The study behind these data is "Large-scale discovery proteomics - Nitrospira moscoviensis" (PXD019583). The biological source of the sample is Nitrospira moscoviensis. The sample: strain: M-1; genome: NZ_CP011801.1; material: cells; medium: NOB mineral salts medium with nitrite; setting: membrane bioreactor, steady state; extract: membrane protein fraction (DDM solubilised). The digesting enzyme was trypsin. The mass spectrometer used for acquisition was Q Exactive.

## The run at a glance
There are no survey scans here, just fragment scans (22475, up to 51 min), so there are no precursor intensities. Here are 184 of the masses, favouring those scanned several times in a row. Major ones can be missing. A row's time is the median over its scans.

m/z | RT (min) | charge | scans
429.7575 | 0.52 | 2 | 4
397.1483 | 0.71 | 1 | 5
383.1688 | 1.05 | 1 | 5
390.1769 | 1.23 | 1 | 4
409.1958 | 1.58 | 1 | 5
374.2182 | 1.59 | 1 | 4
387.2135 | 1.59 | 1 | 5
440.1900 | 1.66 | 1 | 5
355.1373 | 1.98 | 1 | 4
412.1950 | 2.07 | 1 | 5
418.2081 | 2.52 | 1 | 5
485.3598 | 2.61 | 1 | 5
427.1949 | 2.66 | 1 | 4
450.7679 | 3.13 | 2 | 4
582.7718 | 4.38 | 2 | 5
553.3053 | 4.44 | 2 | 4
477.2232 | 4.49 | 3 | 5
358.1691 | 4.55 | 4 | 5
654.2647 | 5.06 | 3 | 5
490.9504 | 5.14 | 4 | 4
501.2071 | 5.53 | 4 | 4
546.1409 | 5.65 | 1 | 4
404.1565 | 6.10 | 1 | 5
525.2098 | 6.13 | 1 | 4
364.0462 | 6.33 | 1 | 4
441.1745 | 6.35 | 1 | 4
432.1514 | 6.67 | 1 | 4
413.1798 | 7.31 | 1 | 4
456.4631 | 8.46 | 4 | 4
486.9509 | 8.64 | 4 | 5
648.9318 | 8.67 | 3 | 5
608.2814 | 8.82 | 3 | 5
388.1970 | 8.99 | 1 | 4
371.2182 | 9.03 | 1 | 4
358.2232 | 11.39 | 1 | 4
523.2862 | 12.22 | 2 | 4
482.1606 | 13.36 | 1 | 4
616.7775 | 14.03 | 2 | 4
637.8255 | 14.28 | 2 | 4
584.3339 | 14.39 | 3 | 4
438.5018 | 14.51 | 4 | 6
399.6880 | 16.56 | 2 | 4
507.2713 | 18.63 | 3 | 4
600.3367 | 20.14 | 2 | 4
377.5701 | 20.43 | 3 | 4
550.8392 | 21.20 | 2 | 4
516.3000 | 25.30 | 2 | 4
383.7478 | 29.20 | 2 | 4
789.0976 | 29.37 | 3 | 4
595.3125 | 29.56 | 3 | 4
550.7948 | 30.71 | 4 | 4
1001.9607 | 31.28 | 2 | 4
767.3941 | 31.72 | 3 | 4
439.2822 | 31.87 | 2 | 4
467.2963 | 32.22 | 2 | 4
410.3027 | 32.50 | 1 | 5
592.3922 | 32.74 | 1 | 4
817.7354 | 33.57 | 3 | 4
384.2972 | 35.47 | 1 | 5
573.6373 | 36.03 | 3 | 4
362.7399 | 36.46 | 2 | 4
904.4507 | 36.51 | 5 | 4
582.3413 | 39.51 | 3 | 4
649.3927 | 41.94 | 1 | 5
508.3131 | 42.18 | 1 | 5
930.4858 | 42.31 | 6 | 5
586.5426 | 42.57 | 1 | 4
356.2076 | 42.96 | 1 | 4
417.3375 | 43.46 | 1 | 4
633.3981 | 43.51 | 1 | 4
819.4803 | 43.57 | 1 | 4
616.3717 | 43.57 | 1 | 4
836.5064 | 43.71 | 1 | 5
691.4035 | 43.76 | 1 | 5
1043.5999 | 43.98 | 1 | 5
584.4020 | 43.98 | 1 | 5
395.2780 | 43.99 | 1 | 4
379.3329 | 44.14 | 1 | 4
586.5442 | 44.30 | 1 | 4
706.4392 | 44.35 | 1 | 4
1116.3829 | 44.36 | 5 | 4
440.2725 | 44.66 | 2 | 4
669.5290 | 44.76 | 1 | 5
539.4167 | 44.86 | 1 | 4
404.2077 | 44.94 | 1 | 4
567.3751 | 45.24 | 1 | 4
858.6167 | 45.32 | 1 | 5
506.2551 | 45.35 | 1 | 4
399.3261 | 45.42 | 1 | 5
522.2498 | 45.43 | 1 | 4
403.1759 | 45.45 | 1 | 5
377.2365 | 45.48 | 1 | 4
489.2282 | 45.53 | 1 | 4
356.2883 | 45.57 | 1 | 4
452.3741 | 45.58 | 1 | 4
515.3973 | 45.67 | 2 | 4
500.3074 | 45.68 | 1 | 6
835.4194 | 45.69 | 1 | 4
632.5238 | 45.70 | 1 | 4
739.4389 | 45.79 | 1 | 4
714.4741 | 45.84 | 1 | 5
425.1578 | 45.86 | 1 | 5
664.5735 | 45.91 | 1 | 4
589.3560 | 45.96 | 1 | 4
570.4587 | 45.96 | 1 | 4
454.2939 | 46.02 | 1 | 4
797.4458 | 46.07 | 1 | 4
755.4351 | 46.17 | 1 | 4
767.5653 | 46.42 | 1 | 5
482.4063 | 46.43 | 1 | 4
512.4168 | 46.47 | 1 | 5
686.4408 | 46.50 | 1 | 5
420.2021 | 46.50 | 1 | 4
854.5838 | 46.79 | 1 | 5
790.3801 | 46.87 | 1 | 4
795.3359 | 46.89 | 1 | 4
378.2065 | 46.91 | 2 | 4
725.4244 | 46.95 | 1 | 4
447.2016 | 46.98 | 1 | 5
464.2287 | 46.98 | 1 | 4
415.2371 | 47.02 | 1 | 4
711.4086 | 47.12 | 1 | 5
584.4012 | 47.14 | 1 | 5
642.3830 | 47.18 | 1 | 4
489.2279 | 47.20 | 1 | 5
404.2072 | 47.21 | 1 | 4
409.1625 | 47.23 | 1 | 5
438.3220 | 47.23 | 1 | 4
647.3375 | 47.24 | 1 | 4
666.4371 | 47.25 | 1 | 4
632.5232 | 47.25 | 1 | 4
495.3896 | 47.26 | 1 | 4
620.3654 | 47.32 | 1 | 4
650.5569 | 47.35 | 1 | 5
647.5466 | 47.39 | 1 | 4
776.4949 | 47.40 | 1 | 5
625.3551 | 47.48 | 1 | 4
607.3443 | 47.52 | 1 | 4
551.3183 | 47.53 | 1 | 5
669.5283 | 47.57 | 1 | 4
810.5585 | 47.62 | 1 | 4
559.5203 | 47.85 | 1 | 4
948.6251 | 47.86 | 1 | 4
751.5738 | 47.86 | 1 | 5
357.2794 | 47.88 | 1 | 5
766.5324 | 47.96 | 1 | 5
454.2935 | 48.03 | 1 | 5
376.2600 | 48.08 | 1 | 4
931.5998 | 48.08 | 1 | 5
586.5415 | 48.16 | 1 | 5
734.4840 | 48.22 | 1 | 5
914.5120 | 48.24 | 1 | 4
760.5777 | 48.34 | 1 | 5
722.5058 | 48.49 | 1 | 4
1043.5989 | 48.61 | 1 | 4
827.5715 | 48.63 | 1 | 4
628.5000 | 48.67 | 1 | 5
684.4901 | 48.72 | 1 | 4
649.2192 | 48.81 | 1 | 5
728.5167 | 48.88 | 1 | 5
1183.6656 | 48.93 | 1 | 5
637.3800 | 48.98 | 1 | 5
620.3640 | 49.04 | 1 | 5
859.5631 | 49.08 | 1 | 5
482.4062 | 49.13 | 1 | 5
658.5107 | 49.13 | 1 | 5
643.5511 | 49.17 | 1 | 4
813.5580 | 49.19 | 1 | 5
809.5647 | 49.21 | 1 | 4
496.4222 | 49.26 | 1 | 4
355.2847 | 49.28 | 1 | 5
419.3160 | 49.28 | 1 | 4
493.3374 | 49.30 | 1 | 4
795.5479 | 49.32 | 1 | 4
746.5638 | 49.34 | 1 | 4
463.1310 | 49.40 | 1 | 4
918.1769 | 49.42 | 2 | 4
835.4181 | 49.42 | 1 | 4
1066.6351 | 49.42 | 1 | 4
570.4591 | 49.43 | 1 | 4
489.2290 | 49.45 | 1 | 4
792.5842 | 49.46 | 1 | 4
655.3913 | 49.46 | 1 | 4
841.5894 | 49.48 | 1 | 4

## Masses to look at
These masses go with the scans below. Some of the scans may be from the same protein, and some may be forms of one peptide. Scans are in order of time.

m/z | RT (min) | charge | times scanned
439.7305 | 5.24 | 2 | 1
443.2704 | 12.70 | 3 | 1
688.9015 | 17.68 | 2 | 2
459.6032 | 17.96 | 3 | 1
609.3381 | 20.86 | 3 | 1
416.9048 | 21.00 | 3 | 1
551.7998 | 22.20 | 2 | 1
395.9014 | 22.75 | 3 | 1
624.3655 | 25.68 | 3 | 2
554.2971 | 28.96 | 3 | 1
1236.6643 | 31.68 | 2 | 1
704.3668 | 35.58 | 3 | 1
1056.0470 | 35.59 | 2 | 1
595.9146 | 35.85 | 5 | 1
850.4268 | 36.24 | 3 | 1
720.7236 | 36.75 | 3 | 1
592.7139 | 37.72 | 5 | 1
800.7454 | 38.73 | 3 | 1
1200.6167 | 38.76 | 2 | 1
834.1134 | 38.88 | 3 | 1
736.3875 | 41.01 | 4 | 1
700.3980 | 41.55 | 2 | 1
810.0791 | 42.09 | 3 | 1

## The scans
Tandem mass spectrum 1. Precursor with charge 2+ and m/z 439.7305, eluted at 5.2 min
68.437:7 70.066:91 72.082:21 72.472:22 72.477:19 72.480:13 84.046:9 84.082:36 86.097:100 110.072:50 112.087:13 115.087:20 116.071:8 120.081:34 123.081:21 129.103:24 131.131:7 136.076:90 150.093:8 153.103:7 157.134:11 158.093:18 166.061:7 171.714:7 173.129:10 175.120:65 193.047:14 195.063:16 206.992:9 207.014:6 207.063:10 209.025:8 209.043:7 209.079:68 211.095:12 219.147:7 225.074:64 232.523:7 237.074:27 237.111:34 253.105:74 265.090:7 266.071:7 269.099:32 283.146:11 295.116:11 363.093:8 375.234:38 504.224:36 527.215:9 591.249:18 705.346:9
Ion assignments: none
Ranked matches: no peptide assigned

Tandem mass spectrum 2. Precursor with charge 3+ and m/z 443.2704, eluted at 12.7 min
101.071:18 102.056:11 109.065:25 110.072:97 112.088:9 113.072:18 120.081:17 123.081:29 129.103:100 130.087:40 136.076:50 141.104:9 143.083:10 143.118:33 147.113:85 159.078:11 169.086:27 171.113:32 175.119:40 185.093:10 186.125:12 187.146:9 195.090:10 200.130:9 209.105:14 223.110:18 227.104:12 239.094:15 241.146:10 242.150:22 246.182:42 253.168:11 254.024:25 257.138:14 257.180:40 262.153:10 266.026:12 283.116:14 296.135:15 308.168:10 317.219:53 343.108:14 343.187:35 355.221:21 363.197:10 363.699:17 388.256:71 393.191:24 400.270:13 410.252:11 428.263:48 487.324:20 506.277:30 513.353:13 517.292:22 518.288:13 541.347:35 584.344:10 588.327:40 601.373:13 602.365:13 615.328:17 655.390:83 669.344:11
Ion assignments: none
Ranked matches: not identified

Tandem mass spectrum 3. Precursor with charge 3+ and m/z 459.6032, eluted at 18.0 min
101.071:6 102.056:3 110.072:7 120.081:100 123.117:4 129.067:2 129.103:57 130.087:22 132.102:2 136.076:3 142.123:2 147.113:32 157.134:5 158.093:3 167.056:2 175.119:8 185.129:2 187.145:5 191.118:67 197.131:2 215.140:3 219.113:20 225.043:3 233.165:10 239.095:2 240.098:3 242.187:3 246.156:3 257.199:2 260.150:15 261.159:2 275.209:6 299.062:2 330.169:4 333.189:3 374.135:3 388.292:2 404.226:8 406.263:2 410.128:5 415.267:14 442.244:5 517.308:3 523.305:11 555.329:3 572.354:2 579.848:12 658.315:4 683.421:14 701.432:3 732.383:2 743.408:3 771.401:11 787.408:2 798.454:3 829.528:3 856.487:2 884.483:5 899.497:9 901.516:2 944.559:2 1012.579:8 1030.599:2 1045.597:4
Ion assignments:
147.113,y1
275.209,y2
388.292,y3
829.528,y7
415.267,y7(2+)
944.559,y8
1045.597,y9
523.305,y9(2+)
579.848,y10(2+)
219.113,b2
129.103,y1-H2O
130.087,y1-NH3
257.199,y2-H2O
406.263,y7-H2O(2+)
191.118,a2
187.145,internal-IT-CO
197.131,internal-IT-H2O
215.140,internal-IT
233.165,internal-FI-CO
242.187,internal-LK
261.159,internal-FI
330.169,internal-ITD
442.244,internal-VRGE
102.056,Imm-E
120.081,Imm-F
Ranked matches:
1. AFITDVRGELKK, probability 0.99
Source protein: Protein translocase subunit SecE (secE, A0A0K2GAJ1)

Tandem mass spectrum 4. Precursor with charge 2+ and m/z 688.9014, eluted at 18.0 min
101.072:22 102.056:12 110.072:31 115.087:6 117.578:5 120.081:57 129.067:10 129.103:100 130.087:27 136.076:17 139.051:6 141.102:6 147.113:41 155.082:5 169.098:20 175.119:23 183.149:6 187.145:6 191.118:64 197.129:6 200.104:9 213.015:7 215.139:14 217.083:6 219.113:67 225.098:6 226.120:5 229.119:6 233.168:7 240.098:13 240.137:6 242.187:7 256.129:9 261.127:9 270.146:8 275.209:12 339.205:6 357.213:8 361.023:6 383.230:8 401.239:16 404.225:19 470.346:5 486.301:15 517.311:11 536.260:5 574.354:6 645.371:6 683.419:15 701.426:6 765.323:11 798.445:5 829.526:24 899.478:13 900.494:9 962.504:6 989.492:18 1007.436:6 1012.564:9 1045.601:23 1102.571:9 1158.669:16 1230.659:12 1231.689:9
Same neutral mass as scan 3, in a different charge state and at about the same time. The peaks in common include that scan's b2, y1, y2, y7 and y9.
Ion assignments:
147.113,y1
275.209,y2
574.354,y5
829.526,y7
1045.601,y9
1158.669,y10
219.113,b2
989.492,b9
1102.571,b10
129.103,y1-H2O
130.087,y1-NH3
357.213,y6-NH3(2+)
191.118,a2
102.056,Imm-E
120.081,Imm-F
Ranked matches:
1. AFITDVRGELKK, probability 0.99
Source protein: Protein translocase subunit SecE (secE, A0A0K2GAJ1)

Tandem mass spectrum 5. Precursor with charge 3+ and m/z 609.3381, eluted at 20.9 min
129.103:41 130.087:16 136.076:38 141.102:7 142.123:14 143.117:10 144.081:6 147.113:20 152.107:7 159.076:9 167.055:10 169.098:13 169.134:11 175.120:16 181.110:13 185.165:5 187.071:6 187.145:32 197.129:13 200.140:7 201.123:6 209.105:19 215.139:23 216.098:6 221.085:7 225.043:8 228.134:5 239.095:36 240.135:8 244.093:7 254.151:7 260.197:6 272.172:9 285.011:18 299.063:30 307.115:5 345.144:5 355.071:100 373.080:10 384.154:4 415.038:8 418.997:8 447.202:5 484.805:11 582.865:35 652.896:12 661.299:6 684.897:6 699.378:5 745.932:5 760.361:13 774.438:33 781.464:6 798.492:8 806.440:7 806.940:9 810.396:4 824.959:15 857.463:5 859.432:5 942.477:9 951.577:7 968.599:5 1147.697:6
Ion assignments:
175.120,y1
272.172,y2
798.492,y7
968.599,y9
484.805,y9(2+)
582.865,y11(2+)
684.897,y13(2+)
806.440,y16(2+)
215.139,b2
781.464,y7-NH3
951.577,y9-NH3
1147.697,y11-NH3
652.896,y13-CH4SO(2+)
774.438,y16-CH4SO(2+)
197.129,b2-H2O
254.151,b3-H2O
187.145,a2
216.098,internal-TGG
228.134,internal-GIG
244.093,internal-GGE
345.144,internal-TGGE
806.940,y16(2+) isotope
Ranked matches:
1. ITGGEGM[Oxidation]PVGIGTIVRPR, probability 0.90
Source protein: protein-glutamate O-methyltransferase (NITMOv2_3903, A0A0K2GH53)

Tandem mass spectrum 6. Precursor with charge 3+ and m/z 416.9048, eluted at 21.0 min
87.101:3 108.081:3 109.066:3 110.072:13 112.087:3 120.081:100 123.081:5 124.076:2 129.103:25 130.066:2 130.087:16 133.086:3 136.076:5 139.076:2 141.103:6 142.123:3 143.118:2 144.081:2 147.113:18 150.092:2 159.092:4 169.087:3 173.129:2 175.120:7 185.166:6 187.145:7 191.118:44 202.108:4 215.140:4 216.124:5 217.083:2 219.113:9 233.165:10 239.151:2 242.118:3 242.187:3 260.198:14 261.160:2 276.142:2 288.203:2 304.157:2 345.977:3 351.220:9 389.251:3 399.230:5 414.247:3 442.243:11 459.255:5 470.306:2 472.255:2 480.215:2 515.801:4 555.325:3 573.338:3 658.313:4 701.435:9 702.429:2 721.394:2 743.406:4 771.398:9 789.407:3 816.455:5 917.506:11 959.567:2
Relative to scan 3, the neutral mass is about 128.10 Da lighter. Shared peaks include scan 3's b2 and y1. Moved by the same mass, divided by the ion's charge: scan 3's y3 to 260.198 (y2 here), y7 to 701.435 (y6 here), y7(2+) to 351.220 (y6(2+) here), y8 to 816.455 (y7 here), y9 to 917.506 (y8 here).
Ion assignments:
147.113,y1
260.198,y2
701.435,y6
351.220,y6(2+)
816.455,y7
917.506,y8
459.255,y8(2+)
515.801,y9(2+)
219.113,b2
129.103,y1-H2O
130.087,y1-NH3
242.187,y2-H2O
191.118,a2
187.145,internal-IT-CO
215.140,internal-IT
217.083,internal-TD
233.165,internal-FI-CO
261.160,internal-FI
442.243,internal-VRGE
472.255,internal-TDVR
112.087,Imm-R-NH3
120.081,Imm-F
Ranked matches:
1. AFITDVRGELK, probability 0.99
Source protein: Protein translocase subunit SecE (secE, A0A0K2GAJ1)

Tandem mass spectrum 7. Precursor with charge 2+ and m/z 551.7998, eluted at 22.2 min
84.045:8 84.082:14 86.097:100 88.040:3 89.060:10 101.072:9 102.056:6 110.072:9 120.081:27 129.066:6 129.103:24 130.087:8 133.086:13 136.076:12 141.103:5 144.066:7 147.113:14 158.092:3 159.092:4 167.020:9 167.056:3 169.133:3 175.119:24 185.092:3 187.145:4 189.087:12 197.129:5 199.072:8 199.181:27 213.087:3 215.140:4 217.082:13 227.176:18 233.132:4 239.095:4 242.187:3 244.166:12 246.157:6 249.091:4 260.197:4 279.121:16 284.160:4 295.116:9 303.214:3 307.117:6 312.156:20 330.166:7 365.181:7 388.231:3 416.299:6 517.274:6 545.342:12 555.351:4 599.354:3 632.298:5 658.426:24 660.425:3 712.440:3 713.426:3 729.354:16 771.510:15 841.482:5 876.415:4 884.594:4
Ion assignments:
175.119,y1
246.157,y2
388.231,y4
517.274,y5
632.298,y6
729.354,y7
365.181,y7(2+)
876.415,y8
227.176,b2
158.092,y1-NH3
199.181,a2
84.045,Imm-E-H2O
86.097,Imm-L/I
88.040,Imm-D
102.056,Imm-E
120.081,Imm-F
Ranked matches:
1. LLFPDEAAAR, probability 0.99
Source protein: protein-glutamate O-methyltransferase (NITMOv2_3903, A0A0K2GH53)

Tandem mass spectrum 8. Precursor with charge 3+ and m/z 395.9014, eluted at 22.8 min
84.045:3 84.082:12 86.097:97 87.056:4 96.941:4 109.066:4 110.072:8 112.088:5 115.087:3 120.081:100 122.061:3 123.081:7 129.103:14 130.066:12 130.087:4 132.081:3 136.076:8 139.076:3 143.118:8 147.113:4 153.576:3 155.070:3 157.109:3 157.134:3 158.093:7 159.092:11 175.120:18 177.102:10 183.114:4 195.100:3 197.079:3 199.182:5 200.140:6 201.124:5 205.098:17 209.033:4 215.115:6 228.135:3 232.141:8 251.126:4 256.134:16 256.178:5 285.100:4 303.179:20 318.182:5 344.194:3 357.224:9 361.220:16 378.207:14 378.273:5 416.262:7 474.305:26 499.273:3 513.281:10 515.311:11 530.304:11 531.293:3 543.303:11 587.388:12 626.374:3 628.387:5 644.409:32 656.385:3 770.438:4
Ion assignments:
175.120,y1
232.141,y2
303.179,y3
416.262,y4
530.304,y5
256.178,b2
357.224,b3
543.303,b4
656.385,b5
770.438,b6
157.109,y1-H2O
158.093,y1-NH3
215.115,y2-NH3
513.281,y5-NH3
626.374,y6-NH3
515.311,a4
86.097,Imm-L/I
87.056,Imm-N
112.088,Imm-R-NH3
159.092,Imm-W
Ranked matches:
1. RVTWLNLAGR, probability 0.99
Source protein: protein-glutamate O-methyltransferase (NITMOv2_3903, A0A0K2GH53)
Another precursor seems to contribute: FGLLSVR (2+, m/z 396.24): b2 205.098, b3 318.182, y3 361.220, y4 474.305, y5 587.388, y6 644.409

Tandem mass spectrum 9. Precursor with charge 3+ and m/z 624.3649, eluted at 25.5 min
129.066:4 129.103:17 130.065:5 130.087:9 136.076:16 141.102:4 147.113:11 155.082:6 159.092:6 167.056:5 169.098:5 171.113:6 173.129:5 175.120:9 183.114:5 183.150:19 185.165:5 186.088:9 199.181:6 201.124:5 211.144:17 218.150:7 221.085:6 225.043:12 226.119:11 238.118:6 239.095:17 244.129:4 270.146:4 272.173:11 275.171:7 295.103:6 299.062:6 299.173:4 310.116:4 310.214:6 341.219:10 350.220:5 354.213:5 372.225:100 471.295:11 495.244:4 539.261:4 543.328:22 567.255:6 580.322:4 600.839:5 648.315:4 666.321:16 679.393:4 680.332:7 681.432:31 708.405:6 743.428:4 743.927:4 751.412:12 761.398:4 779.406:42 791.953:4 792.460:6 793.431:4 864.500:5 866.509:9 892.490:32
Ion assignments:
147.113,y1
218.150,y2
275.171,y3
372.225,y4
471.295,y5
681.432,y7
341.219,y7(2+)
866.509,y9
350.220,b3
666.321,b7
779.406,b8
892.490,b9
129.103,y1-H2O
130.087,y1-NH3
201.124,y2-NH3
354.213,y4-H2O
792.460,y8-NH3
648.315,b7-H2O
761.398,b8-H2O
185.165,a2
751.412,a8
864.500,a9
129.066,internal-GA
155.082,internal-PG
171.113,internal-GL
183.150,internal-PL-CO
186.088,internal-GQ
211.144,internal-PL
226.119,internal-QP
299.173,internal-IGQ
310.116,internal-HGD
310.214,internal-PLV
Ranked matches:
1. LVHGDSGLLIGQPLVPGAK, probability 0.99
Source protein: Large ribosomal subunit protein bL21 (rplU, A0A0K2G982)

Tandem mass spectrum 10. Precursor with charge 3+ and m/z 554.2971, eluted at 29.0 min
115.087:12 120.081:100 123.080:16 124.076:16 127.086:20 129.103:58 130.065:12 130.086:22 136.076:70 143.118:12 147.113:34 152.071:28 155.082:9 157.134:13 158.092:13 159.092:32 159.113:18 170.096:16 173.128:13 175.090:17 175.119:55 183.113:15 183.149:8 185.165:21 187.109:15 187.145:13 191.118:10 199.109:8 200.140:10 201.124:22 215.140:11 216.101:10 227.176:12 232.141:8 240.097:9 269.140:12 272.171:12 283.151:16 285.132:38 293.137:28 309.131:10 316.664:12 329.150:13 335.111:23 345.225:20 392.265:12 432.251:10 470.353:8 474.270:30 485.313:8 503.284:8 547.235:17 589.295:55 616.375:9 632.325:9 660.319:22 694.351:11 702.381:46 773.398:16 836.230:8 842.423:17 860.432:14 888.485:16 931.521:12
Ion assignments:
175.119,y1
232.141,y2
345.225,y3
474.270,y4
589.295,y5
702.381,y6
888.485,y8
547.235,b4
660.319,b5
773.398,b6
860.432,b7
158.092,y1-NH3
842.423,b7-H2O
632.325,a5
Ranked matches:
1. M[Oxidation]NRELISVIDEIGR, probability 0.99
Source protein: Transcription termination/antitermination protein NusA (nusA, A0A0K2GIS2)

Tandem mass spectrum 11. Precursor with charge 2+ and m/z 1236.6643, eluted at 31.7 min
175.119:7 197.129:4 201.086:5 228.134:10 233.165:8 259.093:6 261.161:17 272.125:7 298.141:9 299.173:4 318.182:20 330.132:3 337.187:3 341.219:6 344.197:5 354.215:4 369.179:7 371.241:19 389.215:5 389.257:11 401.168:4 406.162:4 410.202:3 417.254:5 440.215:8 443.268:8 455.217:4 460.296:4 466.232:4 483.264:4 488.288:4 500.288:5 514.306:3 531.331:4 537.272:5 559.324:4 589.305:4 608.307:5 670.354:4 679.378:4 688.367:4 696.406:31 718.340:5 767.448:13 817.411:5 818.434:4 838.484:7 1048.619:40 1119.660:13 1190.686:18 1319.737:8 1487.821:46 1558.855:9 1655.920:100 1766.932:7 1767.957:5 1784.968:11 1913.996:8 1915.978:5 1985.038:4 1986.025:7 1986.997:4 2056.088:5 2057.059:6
Ion assignments:
175.119,y1
371.241,y3
500.288,y4
696.406,y6
767.448,y7
838.484,y8
1048.619,y10
1119.660,y11
1190.686,y12
1319.737,y13
1487.821,y15
1558.855,y16
1655.920,y17
1784.968,y18
1913.996,y19
1985.038,y20
2056.088,y21
261.161,b2
318.182,b3
417.254,b4
488.288,b5
559.324,b6
688.367,b7
817.411,b8
354.215,y3-NH3
483.264,y4-NH3
679.378,y6-NH3
1766.932,y18-H2O
1767.957,y18-NH3
670.354,b7-H2O
233.165,a2
389.257,a4
460.296,a5
531.331,a6
197.129,internal-PV
201.086,internal-AE
228.134,internal-GVA
259.093,internal-EE
272.125,internal-AAE
298.141,internal-EPA
299.173,internal-GVAA
330.132,internal-AEE
337.187,internal-PAPA
341.219,internal-LGVA
369.179,internal-APAE
401.168,internal-AAEE
440.215,internal-PAEAA
466.232,internal-PAPAE
537.272,internal-PAPAEA
1986.025,y20 isotope
Ranked matches:
1. FLGVAAEEPAPAEAAPLAAPVEPVR, probability 0.99
Source protein: Uncharacterized protein (NITMOv2_0186, A0A0K2G6M7)

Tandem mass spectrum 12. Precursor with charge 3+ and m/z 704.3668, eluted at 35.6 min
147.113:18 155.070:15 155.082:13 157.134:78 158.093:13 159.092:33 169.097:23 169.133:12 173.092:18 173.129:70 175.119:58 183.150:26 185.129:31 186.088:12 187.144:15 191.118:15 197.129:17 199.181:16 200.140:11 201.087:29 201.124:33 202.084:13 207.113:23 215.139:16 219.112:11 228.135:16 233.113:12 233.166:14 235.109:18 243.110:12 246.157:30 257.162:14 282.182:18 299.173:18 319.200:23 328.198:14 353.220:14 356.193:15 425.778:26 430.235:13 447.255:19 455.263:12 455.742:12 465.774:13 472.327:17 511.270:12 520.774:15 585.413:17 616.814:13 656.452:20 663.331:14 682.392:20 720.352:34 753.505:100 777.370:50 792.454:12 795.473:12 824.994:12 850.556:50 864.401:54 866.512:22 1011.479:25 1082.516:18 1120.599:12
Ion assignments:
147.113,y1
319.200,y3
447.255,y4
663.331,y6
720.352,y7
777.370,y8
864.401,y9
1011.479,y10
1082.516,y11
185.129,b2
299.173,b4
356.193,b5
682.392,b9
795.473,b10
866.512,b11
200.140,y2-H2O
201.124,y2-NH3
430.235,y4-NH3
157.134,a2
328.198,a5
202.084,internal-SGG
228.135,internal-IGG
Ranked matches:
1. AIGGGIVGGLAYAFSGGSEQTAK, probability 0.98
Source protein: Uncharacterized protein (NITMOv2_0186, A0A0K2G6M7)

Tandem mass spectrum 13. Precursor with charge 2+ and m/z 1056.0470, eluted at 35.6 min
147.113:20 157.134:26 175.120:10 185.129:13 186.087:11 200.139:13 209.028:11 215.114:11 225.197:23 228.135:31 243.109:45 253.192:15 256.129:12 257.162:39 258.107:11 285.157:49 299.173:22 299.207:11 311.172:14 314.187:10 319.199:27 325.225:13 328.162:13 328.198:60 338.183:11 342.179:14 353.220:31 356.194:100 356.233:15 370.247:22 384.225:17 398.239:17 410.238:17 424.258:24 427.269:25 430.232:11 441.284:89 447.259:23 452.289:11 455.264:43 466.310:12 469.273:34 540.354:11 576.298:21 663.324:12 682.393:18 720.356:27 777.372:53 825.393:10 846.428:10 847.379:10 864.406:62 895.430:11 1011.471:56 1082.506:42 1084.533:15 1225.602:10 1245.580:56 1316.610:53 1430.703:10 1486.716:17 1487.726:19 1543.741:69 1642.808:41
Same neutral mass as scan 12, in a different charge state and at about the same time. The peaks in common include that scan's y3, y4, y6, y7, y8, y9, y10 and y11.
Ion assignments:
147.113,y1
319.199,y3
447.259,y4
576.298,y5
663.324,y6
720.356,y7
777.372,y8
864.406,y9
1011.471,y10
1082.506,y11
1245.580,y12
1316.610,y13
1486.716,y15
1543.741,y16
1642.808,y17
185.129,b2
299.173,b4
356.194,b5
469.273,b6
682.393,b9
200.139,y2-H2O
430.232,y4-NH3
847.379,y9-NH3
338.183,b5-H2O
157.134,a2
328.198,a5
441.284,a6
228.135,internal-IGG
258.107,internal-EQ
285.157,internal-IGGG
1487.726,y15 isotope
Ranked matches:
1. AIGGGIVGGLAYAFSGGSEQTAK, probability 0.99
Source protein: Uncharacterized protein (NITMOv2_0186, A0A0K2G6M7)

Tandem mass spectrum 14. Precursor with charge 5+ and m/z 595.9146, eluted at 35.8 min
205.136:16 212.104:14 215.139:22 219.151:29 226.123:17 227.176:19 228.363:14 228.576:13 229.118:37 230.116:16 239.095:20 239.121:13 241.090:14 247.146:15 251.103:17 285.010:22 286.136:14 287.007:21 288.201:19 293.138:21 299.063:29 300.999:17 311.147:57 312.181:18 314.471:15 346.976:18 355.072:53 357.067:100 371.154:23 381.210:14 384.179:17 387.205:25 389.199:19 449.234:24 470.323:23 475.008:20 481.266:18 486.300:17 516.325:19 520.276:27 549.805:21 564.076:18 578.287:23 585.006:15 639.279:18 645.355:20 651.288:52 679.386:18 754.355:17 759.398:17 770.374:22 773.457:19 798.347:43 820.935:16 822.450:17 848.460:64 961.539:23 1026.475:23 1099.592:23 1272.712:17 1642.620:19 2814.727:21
Ion assignments:
312.181,y2
449.234,y3
520.276,y4
381.210,y6(2+)
848.460,y7
961.539,y8
481.266,y8(2+)
549.805,y9(2+)
820.935,y15(2+)
651.288,b6
798.347,b7
1026.475,b9
Ranked matches:
1. IM[Oxidation]DFGAFVEVLPGTDGLVHISQLAHHR, probability 0.90
Source protein: Polyribonucleotide nucleotidyltransferase (pnp, A0A0K2GJQ2)

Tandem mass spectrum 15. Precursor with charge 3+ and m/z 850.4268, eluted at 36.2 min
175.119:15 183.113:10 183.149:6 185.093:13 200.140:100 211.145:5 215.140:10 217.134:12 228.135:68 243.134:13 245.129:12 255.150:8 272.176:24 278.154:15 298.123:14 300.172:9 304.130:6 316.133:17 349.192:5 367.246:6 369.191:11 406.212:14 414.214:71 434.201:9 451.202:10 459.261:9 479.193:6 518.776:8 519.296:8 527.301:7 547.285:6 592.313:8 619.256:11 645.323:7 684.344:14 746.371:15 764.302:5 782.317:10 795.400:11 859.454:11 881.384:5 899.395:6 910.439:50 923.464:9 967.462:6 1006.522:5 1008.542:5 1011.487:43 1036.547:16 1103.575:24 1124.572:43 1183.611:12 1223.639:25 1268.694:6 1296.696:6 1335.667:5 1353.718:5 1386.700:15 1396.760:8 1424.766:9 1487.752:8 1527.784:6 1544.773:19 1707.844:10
Ion assignments:
175.119,y1
434.201,y4
547.285,y5
684.344,y6
910.439,y8
1011.487,y9
1124.572,y10
1223.639,y11
1386.700,y12
1487.752,y13
1544.773,y14
1707.844,y15
228.135,b2
414.214,b3
527.301,b4
200.140,a2
183.149,internal-IP-CO
185.093,internal-PS
211.145,internal-IP
215.140,internal-IT
272.176,internal-IW-CO
298.123,internal-PSM-H2O
300.172,internal-IW
316.133,internal-PSM
Ranked matches:
1. NIWIPSMYGTYVITPEHLSGDR, probability 0.99
Source protein: Uncharacterized protein (NITMOv2_0186, A0A0K2G6M7)

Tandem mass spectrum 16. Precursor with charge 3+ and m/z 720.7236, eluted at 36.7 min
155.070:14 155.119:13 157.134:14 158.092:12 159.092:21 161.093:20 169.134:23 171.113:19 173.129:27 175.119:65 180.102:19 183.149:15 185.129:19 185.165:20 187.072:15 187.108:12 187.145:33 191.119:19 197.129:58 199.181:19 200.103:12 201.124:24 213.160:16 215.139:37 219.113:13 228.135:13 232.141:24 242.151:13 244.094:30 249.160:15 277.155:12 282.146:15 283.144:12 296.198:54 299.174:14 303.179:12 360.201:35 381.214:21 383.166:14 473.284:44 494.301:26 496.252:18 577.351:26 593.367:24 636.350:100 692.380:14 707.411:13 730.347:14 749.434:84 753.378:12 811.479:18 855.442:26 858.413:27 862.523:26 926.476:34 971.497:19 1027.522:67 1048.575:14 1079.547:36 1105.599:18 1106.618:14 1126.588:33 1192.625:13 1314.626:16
Ion assignments:
175.119,y1
232.141,y2
360.201,y3
473.284,y4
636.350,y5
749.434,y6
862.523,y7
1048.575,y9
1105.599,y10
219.113,b2
811.479,b8
158.092,y1-NH3
191.119,a2
244.094,internal-EGG
282.146,internal-PPS
299.174,internal-IQG
381.214,internal-PPSV
494.301,internal-PPSVL
593.367,internal-PPSVLV
Ranked matches:
1. FAPPSVLVNEGGEILYIQGR isolated at M+1, probability 0.95
Source protein: protein-glutamate O-methyltransferase (NITMOv2_3903, A0A0K2GH53)

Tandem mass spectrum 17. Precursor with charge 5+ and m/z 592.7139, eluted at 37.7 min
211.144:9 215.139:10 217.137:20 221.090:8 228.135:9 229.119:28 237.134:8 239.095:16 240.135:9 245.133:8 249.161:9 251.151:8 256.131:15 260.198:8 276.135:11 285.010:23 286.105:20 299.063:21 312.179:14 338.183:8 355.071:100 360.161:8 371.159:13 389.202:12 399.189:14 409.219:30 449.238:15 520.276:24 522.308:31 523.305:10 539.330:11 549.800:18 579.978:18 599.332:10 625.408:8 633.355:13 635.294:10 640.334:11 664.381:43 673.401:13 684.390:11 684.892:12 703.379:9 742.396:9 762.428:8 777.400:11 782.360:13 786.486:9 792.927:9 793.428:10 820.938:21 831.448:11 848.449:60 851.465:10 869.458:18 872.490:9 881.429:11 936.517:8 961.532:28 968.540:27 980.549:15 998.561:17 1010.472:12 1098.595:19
Against scan 14, this peptide measures about 16.00 Da lighter. The peaks in common include that scan's y2, y3, y4, y7, y8, y9(2+) and y15(2+). Shifted by that mass: scan 14's b6 to 635.294, b7 to 782.360, b9 to 1010.472.
Ion assignments:
312.179,y2
449.238,y3
520.276,y4
633.355,y5
848.449,y7
961.532,y8
1098.595,y9
549.800,y9(2+)
599.332,y10(2+)
684.390,y12(2+)
820.938,y15(2+)
869.458,y16(2+)
579.978,y16(3+)
245.133,b2
360.161,b3
635.294,b6
782.360,b7
881.429,b8
1010.472,b9
217.137,a2
256.131,internal-PGT
276.135,internal-FGA
338.183,internal-HIS
371.159,internal-PGTD
684.892,y12(2+) isotope
Ranked matches:
1. IMDFGAFVEVLPGTDGLVHISQLAHHR, probability 0.99
Source protein: Polyribonucleotide nucleotidyltransferase (pnp, A0A0K2GJQ2)

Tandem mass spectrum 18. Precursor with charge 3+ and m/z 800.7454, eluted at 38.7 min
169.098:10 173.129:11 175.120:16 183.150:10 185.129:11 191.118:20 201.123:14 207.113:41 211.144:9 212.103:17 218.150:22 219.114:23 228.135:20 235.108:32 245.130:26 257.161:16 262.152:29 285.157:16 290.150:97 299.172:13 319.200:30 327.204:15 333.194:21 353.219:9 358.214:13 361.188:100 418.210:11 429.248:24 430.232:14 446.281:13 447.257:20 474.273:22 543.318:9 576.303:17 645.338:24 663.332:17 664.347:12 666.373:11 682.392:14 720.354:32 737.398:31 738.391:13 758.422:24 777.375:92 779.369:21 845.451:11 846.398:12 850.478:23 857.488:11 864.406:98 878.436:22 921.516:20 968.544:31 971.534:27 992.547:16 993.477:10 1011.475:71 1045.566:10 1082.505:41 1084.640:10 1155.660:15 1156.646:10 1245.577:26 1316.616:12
Compared with scan 13, this peptide measures about 289.13 Da heavier. Shared peaks include scan 13's y6, y7, y8, y9, y10, y11, y12 and y13. Moved by the same mass: that scan's b2 to 474.273 (b5 here), b5 to 645.338 (b8 here), b6 to 758.422 (b9 here), b9 to 971.534 (b12 here).
Ion assignments:
218.150,y2
319.200,y3
447.257,y4
576.303,y5
663.332,y6
720.354,y7
777.375,y8
864.406,y9
1011.475,y10
1082.505,y11
1245.577,y12
1316.616,y13
290.150,b3
361.188,b4
474.273,b5
645.338,b8
758.422,b9
857.488,b10
971.534,b12
1155.660,b14
201.123,y2-NH3
429.248,y4-H2O
430.232,y4-NH3
846.398,y9-H2O
333.194,a4
446.281,a5
185.129,internal-AI
191.118,internal-AF-CO
207.113,internal-AY-CO
219.114,internal-AF
228.135,internal-IGG
235.108,internal-AY
285.157,internal-IGGG
299.172,internal-AIGG
327.204,internal-GGIV
Ranked matches:
1. AAFAIGGGIVGGLAYAFSGGSEQTAK, probability 0.99
Source protein: Uncharacterized protein (NITMOv2_0186, A0A0K2G6M7)

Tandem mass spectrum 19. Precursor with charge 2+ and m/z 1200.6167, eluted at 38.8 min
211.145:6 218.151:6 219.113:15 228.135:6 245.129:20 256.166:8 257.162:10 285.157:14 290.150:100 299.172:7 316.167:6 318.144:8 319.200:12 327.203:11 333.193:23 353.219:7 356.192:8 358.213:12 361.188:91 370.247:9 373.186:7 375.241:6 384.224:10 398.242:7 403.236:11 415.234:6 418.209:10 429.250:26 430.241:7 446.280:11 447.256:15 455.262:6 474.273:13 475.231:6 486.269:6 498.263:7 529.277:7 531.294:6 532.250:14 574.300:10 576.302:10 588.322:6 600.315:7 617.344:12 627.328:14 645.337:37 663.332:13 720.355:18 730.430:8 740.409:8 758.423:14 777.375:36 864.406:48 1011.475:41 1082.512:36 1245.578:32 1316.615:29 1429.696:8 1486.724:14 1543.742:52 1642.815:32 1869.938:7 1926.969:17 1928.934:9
Same neutral mass as scan 18, in a different charge state and at about the same time. The peaks in common include that scan's y6, y7, y8, y9, y10, y11, y12 and y13.
Ion assignments:
218.151,y2
319.200,y3
447.256,y4
576.302,y5
663.332,y6
720.355,y7
777.375,y8
864.406,y9
1011.475,y10
1082.512,y11
1245.578,y12
1316.615,y13
1429.696,y14
1486.724,y15
1543.742,y16
1642.815,y17
1869.938,y20
1926.969,y21
290.150,b3
361.188,b4
474.273,b5
531.294,b6
588.322,b7
645.337,b8
758.423,b9
429.250,y4-H2O
627.328,b8-H2O
740.409,b9-H2O
333.193,a4
446.280,a5
617.344,a8
730.430,a9
219.113,internal-AF
228.135,internal-IGG
285.157,internal-IGGG
299.172,internal-AIGG
327.203,internal-GGIV
403.236,internal-AFAI
Ranked matches:
1. AAFAIGGGIVGGLAYAFSGGSEQTAK, probability 0.99
Source protein: Uncharacterized protein (NITMOv2_0186, A0A0K2G6M7)

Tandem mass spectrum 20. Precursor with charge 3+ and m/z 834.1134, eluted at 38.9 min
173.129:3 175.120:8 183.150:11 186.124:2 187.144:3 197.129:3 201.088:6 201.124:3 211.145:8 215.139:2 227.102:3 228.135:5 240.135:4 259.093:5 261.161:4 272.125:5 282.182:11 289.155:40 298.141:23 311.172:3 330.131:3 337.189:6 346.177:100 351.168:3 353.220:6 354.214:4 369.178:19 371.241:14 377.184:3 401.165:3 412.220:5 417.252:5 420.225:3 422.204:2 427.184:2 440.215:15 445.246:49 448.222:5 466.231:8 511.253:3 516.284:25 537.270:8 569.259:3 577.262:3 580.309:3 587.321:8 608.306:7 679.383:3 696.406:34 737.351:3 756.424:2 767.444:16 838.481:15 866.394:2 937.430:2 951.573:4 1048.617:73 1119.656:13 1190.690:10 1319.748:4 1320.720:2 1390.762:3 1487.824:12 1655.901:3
Against scan 11, this peptide measures about 28.00 Da heavier. Shared peaks include scan 11's y3, y6, y7, y8, y10, y11, y12 and y15. Shifted by that mass: that scan's b3 to 346.177, b5 to 516.284, b6 to 587.321.
Ion assignments:
175.120,y1
371.241,y3
186.124,y3(2+)
696.406,y6
767.444,y7
838.481,y8
951.573,y9
1048.617,y10
1119.656,y11
1190.690,y12
1390.762,y14
1487.824,y15
289.155,b2
346.177,b3
445.246,b4
516.284,b5
587.321,b6
354.214,y3-NH3
679.383,y6-NH3
261.161,a2
417.252,a4
183.150,internal-PL-CO
197.129,internal-PV
201.088,internal-AE
211.145,internal-PL
227.102,internal-EP
228.135,internal-GVA
240.135,internal-APA
259.093,internal-EE
272.125,internal-AAE
282.182,internal-APL
298.141,internal-EPA
330.131,internal-AEE
337.189,internal-PAPA
353.220,internal-AAPL
369.178,internal-APAE
401.165,internal-AAEE
427.184,internal-AEEP
440.215,internal-PAEAA
466.231,internal-PAPAE
537.270,internal-PAPAEA
Ranked matches:
1. [Formyl]-FLGVAAEEPAPAEAAPLAAPVEPVR, probability 0.90
Source protein: Uncharacterized protein (NITMOv2_0186, A0A0K2G6M7)

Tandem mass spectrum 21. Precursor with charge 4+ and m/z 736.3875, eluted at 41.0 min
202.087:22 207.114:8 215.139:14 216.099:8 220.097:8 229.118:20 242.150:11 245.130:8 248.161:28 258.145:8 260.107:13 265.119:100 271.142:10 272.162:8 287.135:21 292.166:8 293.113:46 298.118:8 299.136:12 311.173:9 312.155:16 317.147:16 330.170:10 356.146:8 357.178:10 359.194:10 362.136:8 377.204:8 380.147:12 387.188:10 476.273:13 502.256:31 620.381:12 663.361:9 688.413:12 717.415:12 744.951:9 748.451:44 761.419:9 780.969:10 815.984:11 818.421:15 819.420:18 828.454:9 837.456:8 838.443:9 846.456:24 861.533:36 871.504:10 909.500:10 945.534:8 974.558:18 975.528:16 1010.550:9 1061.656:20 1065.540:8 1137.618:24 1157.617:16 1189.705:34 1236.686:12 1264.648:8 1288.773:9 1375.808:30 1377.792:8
Ion assignments:
248.161,y2
377.204,y3
476.273,y4
717.415,y6
846.456,y7
974.558,y8
1137.618,y9
1236.686,y10
293.113,b2
380.147,b3
359.194,y3-H2O
828.454,y7-H2O
362.136,b3-H2O
265.119,a2
272.162,internal-SLA
312.155,internal-ESL-H2O
330.170,internal-ESL
357.178,internal-QVE
387.188,internal-SLAD
Ranked matches:
1. YESLADDLKEVLDTLVYKELQVETK isolated at M+1, probability 0.90
Source protein: protein-glutamate O-methyltransferase (NITMOv2_3903, A0A0K2GH53)

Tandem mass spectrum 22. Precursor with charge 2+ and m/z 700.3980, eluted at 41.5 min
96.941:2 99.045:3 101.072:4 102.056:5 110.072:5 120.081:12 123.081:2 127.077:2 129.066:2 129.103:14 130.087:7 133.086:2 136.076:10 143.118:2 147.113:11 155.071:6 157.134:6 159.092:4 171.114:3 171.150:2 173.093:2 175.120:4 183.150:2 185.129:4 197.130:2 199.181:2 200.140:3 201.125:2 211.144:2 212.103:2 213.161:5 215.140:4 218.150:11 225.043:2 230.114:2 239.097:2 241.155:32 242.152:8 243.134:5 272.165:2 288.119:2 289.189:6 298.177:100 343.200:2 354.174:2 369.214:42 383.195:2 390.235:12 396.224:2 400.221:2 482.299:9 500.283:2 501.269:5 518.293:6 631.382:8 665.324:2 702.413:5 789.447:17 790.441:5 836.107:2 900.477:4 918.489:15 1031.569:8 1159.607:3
Ion assignments:
147.113,y1
218.150,y2
289.189,y3
390.235,y4
518.293,y5
631.382,y6
702.413,y7
789.447,y8
918.489,y9
1031.569,y10
241.155,b2
298.177,b3
369.214,b4
482.299,b5
129.103,y1-H2O
130.087,y1-NH3
200.140,y2-H2O
201.125,y2-NH3
272.165,y3-NH3
500.283,y5-H2O
501.269,y5-NH3
343.200,y7-NH3(2+)
900.477,y9-H2O
213.161,a2
129.066,internal-GA
143.118,internal-IG-CO
157.134,internal-AI-CO
171.114,internal-IG
173.093,internal-TA
185.129,internal-AI
212.103,internal-QT-H2O
215.140,internal-IE-CO
230.114,internal-QT
242.152,internal-LQ
243.134,internal-IE
288.119,internal-ESA
400.221,internal-SALQ
101.072,Imm-Q
102.056,Imm-E
Ranked matches:
1. [Formyl]-VIGAIESALQTAAK, probability 0.90
Source protein: Transcription termination/antitermination protein NusA (nusA, A0A0K2GIS2)

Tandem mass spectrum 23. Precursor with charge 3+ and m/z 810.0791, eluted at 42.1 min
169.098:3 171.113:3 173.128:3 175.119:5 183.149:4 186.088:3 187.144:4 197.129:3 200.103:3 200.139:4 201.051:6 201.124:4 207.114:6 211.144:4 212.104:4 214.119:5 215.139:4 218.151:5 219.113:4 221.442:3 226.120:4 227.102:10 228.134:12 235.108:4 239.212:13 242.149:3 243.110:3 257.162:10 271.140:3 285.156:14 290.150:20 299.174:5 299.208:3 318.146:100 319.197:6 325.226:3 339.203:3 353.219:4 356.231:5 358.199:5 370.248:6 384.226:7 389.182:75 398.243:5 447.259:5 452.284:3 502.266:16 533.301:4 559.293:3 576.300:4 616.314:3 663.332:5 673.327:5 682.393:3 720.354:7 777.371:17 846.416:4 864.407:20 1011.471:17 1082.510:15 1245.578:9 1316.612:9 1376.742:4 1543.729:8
Compared with scan 19, this peptide measures about 28.00 Da heavier. Shared peaks include that scan's y7, y8, y9, y10, y11, y12, y13 and y16. Moved by the same mass: scan 19's b3 to 318.146, b4 to 389.182, b5 to 502.266, b6 to 559.293, b7 to 616.314.
Ion assignments:
218.151,y2
319.197,y3
447.259,y4
576.300,y5
663.332,y6
720.354,y7
777.371,y8
864.407,y9
1011.471,y10
1082.510,y11
1245.578,y12
1316.612,y13
1543.729,y16
318.146,b3
389.182,b4
502.266,b5
559.293,b6
616.314,b7
673.327,b8
200.139,y2-H2O
201.124,y2-NH3
290.150,a3
171.113,internal-IG
207.114,internal-AY-CO
214.119,internal-VGG
219.113,internal-AF
228.134,internal-IGG
235.108,internal-AY
242.149,internal-AIG
285.156,internal-IGGG
299.174,internal-AIGG
Ranked matches:
1. [Formyl]-AAFAIGGGIVGGLAYAFSGGSEQTAK, probability 0.90
Source protein: Uncharacterized protein (NITMOv2_0186, A0A0K2G6M7)

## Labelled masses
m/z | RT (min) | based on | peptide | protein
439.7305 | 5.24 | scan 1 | not assigned | -
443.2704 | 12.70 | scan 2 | not assigned | -
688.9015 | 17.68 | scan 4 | AFITDVRGELKK | secE
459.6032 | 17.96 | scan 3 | AFITDVRGELKK | secE
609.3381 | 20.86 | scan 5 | ITGGEGM[Oxidation]PVGIGTIVRPR | protein-glutamate O-methyltransferase (A0A0K2GH53)
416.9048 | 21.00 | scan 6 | AFITDVRGELK | secE
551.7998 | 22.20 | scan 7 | LLFPDEAAAR | protein-glutamate O-methyltransferase (A0A0K2GH53)
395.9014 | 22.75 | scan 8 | RVTWLNLAGR | protein-glutamate O-methyltransferase (A0A0K2GH53)
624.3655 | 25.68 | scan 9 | LVHGDSGLLIGQPLVPGAK | rplU
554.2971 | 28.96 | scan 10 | M[Oxidation]NRELISVIDEIGR | nusA
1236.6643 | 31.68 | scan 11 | FLGVAAEEPAPAEAAPLAAPVEPVR | Uncharacterized protein (A0A0K2G6M7)
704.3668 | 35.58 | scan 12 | AIGGGIVGGLAYAFSGGSEQTAK | Uncharacterized protein (A0A0K2G6M7)
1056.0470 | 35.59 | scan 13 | AIGGGIVGGLAYAFSGGSEQTAK | Uncharacterized protein (A0A0K2G6M7)
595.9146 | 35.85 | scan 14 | IM[Oxidation]DFGAFVEVLPGTDGLVHISQLAHHR | pnp
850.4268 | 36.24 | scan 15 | NIWIPSMYGTYVITPEHLSGDR | Uncharacterized protein (A0A0K2G6M7)
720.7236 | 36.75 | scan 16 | FAPPSVLVNEGGEILYIQGR isolated at M+1 | protein-glutamate O-methyltransferase (A0A0K2GH53)
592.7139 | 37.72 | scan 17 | IMDFGAFVEVLPGTDGLVHISQLAHHR | pnp
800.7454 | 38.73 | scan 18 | AAFAIGGGIVGGLAYAFSGGSEQTAK | Uncharacterized protein (A0A0K2G6M7)
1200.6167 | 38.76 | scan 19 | AAFAIGGGIVGGLAYAFSGGSEQTAK | Uncharacterized protein (A0A0K2G6M7)
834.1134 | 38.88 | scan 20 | [Formyl]-FLGVAAEEPAPAEAAPLAAPVEPVR | Uncharacterized protein (A0A0K2G6M7)
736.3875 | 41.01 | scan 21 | YESLADDLKEVLDTLVYKELQVETK isolated at M+1 | protein-glutamate O-methyltransferase (A0A0K2GH53)
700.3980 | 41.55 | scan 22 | [Formyl]-VIGAIESALQTAAK | nusA
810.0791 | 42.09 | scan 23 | [Formyl]-AAFAIGGGIVGGLAYAFSGGSEQTAK | Uncharacterized protein (A0A0K2G6M7)

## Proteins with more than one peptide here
- Scans 3, 4 and 6: 2 peptides of Protein translocase subunit SecE (secE, A0A0K2GAJ1). These scans cover residues 11-22 of its 64 residues.
- Scans 5, 7, 8, 16 and 21: 5 peptides of protein-glutamate O-methyltransferase (NITMOv2_3903, A0A0K2GH53). These scans cover residues 553-572, 811-835, 928-937, 967-976 and 1094-1111 of its 1116 residues.
- Scans 10 and 22: 2 peptides of Transcription termination/antitermination protein NusA (nusA, A0A0K2GIS2). These scans cover residues 1-14 and 23-36 of its 389 residues.
- Scans 11, 12, 13, 15, 18, 19, 20 and 23: 4 peptides of Uncharacterized protein (NITMOv2_0186, A0A0K2G6M7). These scans cover residues 64-111 and 115-139 of its 139 residues.